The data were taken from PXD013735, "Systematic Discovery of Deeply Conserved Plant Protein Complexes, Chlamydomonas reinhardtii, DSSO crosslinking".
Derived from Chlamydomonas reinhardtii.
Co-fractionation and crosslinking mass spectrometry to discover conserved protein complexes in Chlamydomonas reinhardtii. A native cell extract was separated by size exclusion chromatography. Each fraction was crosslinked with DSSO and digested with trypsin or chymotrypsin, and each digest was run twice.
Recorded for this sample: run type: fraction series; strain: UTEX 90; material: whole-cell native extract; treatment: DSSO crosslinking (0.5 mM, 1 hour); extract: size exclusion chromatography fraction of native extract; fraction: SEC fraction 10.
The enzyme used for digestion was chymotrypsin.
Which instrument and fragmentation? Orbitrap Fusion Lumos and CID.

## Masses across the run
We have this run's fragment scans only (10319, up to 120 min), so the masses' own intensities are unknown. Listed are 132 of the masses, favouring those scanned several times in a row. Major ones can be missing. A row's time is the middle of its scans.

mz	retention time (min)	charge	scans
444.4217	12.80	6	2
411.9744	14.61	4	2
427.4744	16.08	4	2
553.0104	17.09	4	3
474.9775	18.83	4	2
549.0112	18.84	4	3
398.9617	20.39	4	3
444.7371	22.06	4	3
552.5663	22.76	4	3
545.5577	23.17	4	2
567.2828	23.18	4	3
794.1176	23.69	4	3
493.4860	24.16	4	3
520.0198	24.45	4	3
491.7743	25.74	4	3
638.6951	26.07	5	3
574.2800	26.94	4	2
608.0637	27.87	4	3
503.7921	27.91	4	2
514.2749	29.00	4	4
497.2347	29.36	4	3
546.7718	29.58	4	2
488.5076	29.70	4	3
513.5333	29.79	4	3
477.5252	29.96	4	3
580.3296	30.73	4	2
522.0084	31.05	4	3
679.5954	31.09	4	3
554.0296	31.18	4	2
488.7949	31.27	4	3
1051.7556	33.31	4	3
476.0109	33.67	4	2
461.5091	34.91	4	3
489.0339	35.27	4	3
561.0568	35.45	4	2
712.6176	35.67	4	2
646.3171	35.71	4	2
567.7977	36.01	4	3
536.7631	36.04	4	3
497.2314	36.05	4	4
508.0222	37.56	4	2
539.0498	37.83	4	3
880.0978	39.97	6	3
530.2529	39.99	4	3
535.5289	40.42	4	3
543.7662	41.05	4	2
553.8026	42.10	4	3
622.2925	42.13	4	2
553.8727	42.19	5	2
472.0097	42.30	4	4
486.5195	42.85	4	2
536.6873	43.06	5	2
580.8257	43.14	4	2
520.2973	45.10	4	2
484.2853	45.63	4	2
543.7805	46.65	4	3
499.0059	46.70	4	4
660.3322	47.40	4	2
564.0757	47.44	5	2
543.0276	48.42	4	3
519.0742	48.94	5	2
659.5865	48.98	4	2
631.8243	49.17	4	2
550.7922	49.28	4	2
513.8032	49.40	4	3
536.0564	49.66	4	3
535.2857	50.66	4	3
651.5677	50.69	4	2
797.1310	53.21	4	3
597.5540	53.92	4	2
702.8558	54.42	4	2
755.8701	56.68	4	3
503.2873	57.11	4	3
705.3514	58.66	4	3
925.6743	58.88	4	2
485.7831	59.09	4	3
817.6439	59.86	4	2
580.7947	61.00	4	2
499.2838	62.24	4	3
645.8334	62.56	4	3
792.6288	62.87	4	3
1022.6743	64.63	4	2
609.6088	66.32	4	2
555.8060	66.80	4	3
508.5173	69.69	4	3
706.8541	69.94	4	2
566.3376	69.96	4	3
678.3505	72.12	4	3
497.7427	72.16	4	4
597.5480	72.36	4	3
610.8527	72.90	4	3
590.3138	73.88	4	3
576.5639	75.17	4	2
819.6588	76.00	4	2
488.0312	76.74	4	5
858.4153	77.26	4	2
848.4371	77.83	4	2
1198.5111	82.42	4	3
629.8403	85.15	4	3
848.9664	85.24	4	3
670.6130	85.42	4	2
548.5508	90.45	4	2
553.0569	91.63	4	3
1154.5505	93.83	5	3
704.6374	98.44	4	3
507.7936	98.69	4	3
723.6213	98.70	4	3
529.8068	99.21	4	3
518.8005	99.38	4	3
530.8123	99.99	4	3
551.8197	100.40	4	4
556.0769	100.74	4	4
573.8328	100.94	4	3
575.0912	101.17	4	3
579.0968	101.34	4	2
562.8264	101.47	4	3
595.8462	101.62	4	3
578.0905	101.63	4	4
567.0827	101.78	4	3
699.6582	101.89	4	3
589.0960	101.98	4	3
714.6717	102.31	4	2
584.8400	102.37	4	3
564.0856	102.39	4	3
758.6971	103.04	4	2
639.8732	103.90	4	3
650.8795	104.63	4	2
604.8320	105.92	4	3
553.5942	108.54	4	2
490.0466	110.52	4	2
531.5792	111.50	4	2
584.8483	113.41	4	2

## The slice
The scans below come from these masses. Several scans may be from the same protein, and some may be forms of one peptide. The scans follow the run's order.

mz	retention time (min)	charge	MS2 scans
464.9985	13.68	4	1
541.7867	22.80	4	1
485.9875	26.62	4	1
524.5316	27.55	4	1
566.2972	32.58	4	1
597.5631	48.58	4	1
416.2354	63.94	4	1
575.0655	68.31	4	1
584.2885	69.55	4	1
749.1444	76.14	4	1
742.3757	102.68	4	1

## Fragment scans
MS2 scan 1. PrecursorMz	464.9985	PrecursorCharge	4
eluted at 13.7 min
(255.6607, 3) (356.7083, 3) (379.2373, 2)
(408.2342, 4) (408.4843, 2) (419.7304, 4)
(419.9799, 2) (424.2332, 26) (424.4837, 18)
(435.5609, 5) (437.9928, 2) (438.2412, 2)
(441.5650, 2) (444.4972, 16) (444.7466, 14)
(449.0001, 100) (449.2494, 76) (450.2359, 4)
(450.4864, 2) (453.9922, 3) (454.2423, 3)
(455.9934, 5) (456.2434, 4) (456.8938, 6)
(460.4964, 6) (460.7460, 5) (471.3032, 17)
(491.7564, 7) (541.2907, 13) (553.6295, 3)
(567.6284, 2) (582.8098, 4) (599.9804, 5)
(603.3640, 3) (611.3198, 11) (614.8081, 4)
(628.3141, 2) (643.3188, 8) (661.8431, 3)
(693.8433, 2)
Peptide candidates: {"RVSKTGM[Oxidation]VSRTQTRAY": "fairly high"}
Source protein: a variant or close relative of 3-carboxymuconate cyclase (CHLRE_06g265300v5, A0A2K3DMY6)
Identified fragments:
m/z 438.24: b8++
m/z 449.00: precursor-CH4SO++++
m/z 449.25: precursor-CH4SO++++ M+1
m/z 460.50: precursor-H2O++++
m/z 460.75: precursor-NH3++++
m/z 471.30: b4
m/z 491.76: y8++
m/z 541.29: y9++
m/z 567.63: y15+++
m/z 582.81: y10-CH4SO++
m/z 611.32: y11-CH4SO++
m/z 614.81: y10++
m/z 643.32: y11++
m/z 661.84: y12-CH4SO++
m/z 693.84: y12++

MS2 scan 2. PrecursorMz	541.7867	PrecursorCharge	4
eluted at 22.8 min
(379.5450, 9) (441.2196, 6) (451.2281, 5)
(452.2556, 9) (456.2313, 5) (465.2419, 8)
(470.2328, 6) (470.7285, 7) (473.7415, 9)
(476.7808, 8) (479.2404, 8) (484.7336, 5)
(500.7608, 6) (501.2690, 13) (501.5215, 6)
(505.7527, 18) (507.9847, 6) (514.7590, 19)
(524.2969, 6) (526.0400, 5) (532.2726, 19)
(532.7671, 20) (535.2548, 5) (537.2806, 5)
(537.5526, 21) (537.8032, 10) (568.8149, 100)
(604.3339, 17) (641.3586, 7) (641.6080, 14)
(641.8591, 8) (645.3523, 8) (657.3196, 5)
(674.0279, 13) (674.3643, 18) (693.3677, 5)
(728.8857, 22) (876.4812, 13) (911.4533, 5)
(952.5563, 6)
Peptide candidates: {"SGSNLRDNLAPVKSKM[Oxidation]QRF": "low"}
Source protein: Small ribosomal subunit protein uS3c (rps3, Q08365), if the peptide is right
Identified fragments:
m/z 379.55: y9+++
m/z 470.23: b9-H2O++
m/z 470.73: b9-NH3++
m/z 479.24: b9++
m/z 505.75: b10-H2O++
m/z 514.76: b10++
m/z 537.28: precursor-H2O++++
m/z 568.81: y9++
m/z 604.33: y10++
m/z 674.03: y17+++
m/z 674.36: y17+++ M+1

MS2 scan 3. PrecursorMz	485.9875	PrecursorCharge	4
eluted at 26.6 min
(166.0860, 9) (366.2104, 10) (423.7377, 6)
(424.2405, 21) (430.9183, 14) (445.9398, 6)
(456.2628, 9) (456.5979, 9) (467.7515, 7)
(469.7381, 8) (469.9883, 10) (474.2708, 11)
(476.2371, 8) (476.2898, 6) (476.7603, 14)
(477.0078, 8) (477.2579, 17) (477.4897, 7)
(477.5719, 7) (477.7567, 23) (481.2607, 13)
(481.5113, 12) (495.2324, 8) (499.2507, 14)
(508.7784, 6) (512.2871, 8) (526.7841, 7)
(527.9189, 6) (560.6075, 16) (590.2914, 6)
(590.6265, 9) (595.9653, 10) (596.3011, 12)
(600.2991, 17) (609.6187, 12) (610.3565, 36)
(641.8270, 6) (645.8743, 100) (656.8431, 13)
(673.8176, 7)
Peptide candidates: {"LM[Oxidation]VPHGEGGDAEARRSEL as its M+1 isotope": "medium"}
Source protein: SAP domain-containing protein (CHLRE_15g635650v5, A0A0M5MUP5), if the peptide is right
Identified fragments:
m/z 366.21: y6++
m/z 469.74: precursor-CH4SO++++
m/z 469.99: precursor-CH4SO++++ M+1
m/z 495.23: y14+++
m/z 609.62: y17+++
m/z 673.82: y13++

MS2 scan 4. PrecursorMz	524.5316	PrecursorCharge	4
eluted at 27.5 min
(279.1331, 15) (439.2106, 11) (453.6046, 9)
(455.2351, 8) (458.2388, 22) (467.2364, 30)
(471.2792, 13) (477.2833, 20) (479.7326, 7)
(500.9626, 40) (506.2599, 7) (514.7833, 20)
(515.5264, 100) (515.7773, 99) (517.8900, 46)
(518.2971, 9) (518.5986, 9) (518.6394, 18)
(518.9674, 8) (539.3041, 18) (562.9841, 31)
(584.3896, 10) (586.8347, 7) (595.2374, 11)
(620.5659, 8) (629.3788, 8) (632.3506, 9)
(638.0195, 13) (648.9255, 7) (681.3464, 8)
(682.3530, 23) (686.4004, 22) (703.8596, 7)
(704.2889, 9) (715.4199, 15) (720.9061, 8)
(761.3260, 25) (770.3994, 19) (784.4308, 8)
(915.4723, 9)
Peptide candidates: {"VILRPRHSGGLATAADAATAM[Oxidation]": "medium"}
Source protein: SAP domain-containing protein (CHLRE_15g635650v5, A0A0M5MUP5), if the peptide is right
Identified fragments:
m/z 453.60: b13+++
m/z 477.28: b14+++
m/z 500.96: b15+++
m/z 539.30: b16+++
m/z 562.98: b17+++
m/z 595.24: y6
m/z 629.38: b12++
m/z 715.42: b14++

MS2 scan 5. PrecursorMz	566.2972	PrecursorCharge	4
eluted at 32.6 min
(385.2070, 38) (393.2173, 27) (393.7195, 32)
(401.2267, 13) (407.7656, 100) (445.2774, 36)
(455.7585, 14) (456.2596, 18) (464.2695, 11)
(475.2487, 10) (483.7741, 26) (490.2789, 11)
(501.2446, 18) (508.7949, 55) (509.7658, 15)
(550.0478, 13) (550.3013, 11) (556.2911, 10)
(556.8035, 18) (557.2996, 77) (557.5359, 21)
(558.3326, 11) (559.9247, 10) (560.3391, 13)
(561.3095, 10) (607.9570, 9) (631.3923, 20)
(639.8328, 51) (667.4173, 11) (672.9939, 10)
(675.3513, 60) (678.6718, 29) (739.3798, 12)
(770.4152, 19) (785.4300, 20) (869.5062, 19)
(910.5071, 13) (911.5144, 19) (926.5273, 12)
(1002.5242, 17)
Peptide candidates: {"VKLVDDNQAM[Oxidation]ANESRKIKW as its M+1 isotope": "fairly high"}
Source protein: Small ribosomal subunit protein uS3c (rps3, Q08365)
Identified fragments:
m/z 550.05: precursor-CH4SO++++
m/z 550.30: precursor-CH4SO++++ M+1
m/z 607.96: y15+++
m/z 639.83: y10++
m/z 675.35: y11++
m/z 678.67: y17+++
m/z 739.38: y12++

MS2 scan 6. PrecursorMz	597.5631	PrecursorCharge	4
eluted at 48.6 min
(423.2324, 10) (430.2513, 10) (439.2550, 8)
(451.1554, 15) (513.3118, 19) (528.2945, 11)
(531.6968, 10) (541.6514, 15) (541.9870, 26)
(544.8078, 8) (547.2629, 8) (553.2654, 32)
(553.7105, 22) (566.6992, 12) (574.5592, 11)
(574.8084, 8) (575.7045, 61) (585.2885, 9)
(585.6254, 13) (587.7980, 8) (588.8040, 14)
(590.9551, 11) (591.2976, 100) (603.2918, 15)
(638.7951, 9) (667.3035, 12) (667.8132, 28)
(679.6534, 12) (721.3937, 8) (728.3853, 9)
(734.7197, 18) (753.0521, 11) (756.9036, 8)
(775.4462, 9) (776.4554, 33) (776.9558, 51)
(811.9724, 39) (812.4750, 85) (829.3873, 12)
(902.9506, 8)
Peptide candidates: {"SVSPRSGSVVVVDVSGGSM[Oxidation]APRQL": "low"}
Source protein: 3-carboxymuconate cyclase (CHLRE_06g265300v5, A0A2K3DMY6), if the peptide is right
Identified fragments:
m/z 513.31: y4
m/z 528.29: b11++
m/z 728.39: b15++
m/z 756.90: b16++

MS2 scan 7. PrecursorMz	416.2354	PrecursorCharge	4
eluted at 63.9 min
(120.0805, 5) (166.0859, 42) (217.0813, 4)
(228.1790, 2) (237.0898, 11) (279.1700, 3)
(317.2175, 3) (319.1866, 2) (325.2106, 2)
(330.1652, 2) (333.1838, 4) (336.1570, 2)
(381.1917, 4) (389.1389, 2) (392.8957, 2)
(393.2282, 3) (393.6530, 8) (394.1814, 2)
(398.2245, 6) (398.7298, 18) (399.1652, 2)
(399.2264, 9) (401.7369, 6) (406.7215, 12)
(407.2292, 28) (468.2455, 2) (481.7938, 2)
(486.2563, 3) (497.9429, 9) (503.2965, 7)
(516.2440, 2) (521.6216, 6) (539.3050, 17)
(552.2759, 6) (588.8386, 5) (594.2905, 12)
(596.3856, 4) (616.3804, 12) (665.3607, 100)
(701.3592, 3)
Peptide candidates: {"VADSIVDALEKRKAF": "high"}
Source protein: Small ribosomal subunit protein uS3c (rps3, Q08365)
Identified fragments:
m/z 120.08: immonium F
m/z 166.09: y1
m/z 325.21: y5++
m/z 392.90: y10+++
m/z 393.23: y10+++ M+1
m/z 399.23: internal-IVDA
m/z 468.25: b5-H2O
m/z 481.79: y8++
m/z 486.26: b5
m/z 497.94: y13+++
m/z 521.62: y14+++
m/z 539.31: y9++
m/z 588.84: y10++

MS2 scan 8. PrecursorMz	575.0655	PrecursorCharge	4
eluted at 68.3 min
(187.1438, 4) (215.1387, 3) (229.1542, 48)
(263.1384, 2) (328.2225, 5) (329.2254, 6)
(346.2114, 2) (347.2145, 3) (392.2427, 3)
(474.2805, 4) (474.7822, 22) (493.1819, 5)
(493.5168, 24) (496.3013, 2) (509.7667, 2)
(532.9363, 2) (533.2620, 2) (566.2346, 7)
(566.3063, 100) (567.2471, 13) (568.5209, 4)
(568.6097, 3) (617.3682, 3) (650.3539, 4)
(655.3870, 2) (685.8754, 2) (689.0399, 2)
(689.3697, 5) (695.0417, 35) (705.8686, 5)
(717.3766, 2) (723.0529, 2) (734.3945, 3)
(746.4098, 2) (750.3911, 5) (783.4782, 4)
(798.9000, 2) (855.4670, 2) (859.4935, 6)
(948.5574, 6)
Peptide candidates: {"TIVKNLEEANQRAIEAEQKL": "fairly high"}
Source protein: ATP synthase subunit b, chloroplastic (atpF, Q8HTL5)
Identified fragments:
m/z 187.14: a2
m/z 215.14: b2
m/z 650.35: y11++
m/z 685.88: y12++
m/z 695.04: y18+++
m/z 717.38: y6
m/z 734.39: b13++
m/z 750.39: y13++
m/z 855.47: b15++

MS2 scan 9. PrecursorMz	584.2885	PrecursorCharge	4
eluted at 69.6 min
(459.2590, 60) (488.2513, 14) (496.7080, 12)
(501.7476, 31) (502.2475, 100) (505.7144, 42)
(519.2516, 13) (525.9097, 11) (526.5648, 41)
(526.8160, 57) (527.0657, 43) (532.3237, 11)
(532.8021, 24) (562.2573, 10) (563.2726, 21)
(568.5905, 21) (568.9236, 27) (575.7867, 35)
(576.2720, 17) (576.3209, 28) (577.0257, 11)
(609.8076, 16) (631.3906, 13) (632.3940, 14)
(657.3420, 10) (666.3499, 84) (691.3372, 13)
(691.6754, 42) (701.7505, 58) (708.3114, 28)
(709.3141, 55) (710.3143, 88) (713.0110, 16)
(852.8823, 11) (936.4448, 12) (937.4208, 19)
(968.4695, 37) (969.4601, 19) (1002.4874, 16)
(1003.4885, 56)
Peptide candidates: unidentified

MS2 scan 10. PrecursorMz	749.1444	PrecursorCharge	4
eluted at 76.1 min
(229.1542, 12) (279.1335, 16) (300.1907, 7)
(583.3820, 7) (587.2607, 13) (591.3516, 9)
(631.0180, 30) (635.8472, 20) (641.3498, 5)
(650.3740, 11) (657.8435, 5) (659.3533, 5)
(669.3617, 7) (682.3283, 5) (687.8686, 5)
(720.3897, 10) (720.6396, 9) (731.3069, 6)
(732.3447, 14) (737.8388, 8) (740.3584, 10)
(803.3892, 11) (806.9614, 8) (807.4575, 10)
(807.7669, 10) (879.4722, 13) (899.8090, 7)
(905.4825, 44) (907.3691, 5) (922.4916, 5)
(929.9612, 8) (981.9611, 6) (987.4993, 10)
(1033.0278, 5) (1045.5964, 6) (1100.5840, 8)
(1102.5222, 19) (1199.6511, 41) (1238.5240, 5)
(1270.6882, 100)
Peptide candidates: {"DLESKSIVDDLRPEFNITSKKAQVPY as its M+1 isotope": "low"}
Source protein: Small ribosomal subunit protein RACK1 (GBLP, P25387), if the peptide is right
Identified fragments:
m/z 279.13: y2
m/z 300.19: internal-SIV
m/z 631.02: y16+++
m/z 669.36: y17+++
m/z 905.48: b24+++
m/z 929.96: b16++
m/z 987.50: b9
m/z 1102.52: b10

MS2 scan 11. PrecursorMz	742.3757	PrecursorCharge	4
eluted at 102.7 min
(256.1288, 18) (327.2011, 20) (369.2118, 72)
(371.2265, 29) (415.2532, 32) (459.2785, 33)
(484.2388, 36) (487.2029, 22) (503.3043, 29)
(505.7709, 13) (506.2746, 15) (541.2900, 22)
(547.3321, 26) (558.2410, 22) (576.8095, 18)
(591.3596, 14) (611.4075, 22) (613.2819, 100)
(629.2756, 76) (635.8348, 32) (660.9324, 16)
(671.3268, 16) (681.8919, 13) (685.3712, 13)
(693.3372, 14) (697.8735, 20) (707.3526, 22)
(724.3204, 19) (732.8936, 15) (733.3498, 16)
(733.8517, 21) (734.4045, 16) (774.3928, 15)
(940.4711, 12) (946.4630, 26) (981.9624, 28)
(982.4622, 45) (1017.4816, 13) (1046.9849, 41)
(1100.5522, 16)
Peptide candidates: {"AARAAEVGAAAAAAELEAAAAAAGDAGADSAQLL": "low"}
Source protein: SAP domain-containing protein (CHLRE_15g635650v5, A0A0M5MUP5), if the peptide is right
Identified fragments:
m/z 505.77: b12++
m/z 506.27: b12++ M+1
m/z 541.29: b13++
m/z 576.81: b14++
m/z 697.87: b16++
m/z 774.39: y8
m/z 1017.48: y11

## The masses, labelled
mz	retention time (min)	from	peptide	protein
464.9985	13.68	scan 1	RVSKTGM[Oxidation]VSRTQTRAY	a variant or close relative of 3-carboxymuconate cyclase (A0A2K3DMY6)
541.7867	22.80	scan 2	SGSNLRDNLAPVKSKM[Oxidation]QRF (uncertain)	rps3, if the peptide is right
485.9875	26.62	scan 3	LM[Oxidation]VPHGEGGDAEARRSEL as its M+1 isotope (uncertain)	SAP domain-containing protein (A0A0M5MUP5), if the peptide is right
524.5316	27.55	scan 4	VILRPRHSGGLATAADAATAM[Oxidation] (uncertain)	SAP domain-containing protein (A0A0M5MUP5), if the peptide is right
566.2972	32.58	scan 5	VKLVDDNQAM[Oxidation]ANESRKIKW as its M+1 isotope	rps3
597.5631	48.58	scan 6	SVSPRSGSVVVVDVSGGSM[Oxidation]APRQL (uncertain)	3-carboxymuconate cyclase (A0A2K3DMY6), if the peptide is right
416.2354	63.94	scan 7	VADSIVDALEKRKAF	rps3
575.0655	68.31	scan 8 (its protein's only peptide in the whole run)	TIVKNLEEANQRAIEAEQKL	atpF (rests on one peptide)
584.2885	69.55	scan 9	unassigned	-
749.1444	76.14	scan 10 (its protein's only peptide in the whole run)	DLESKSIVDDLRPEFNITSKKAQVPY as its M+1 isotope (uncertain)	GBLP, if the peptide is right (rests on one peptide)
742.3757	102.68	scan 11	AARAAEVGAAAAAAELEAAAAAAGDAGADSAQLL (uncertain)	SAP domain-containing protein (A0A0M5MUP5), if the peptide is right

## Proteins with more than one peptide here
- Scans 5 and 7: 2 peptides of Small ribosomal subunit protein uS3c (rps3, Q08365). These scans cover residues 464-482 and 615-629 of its 712 residues. Scan 2 may belong here too.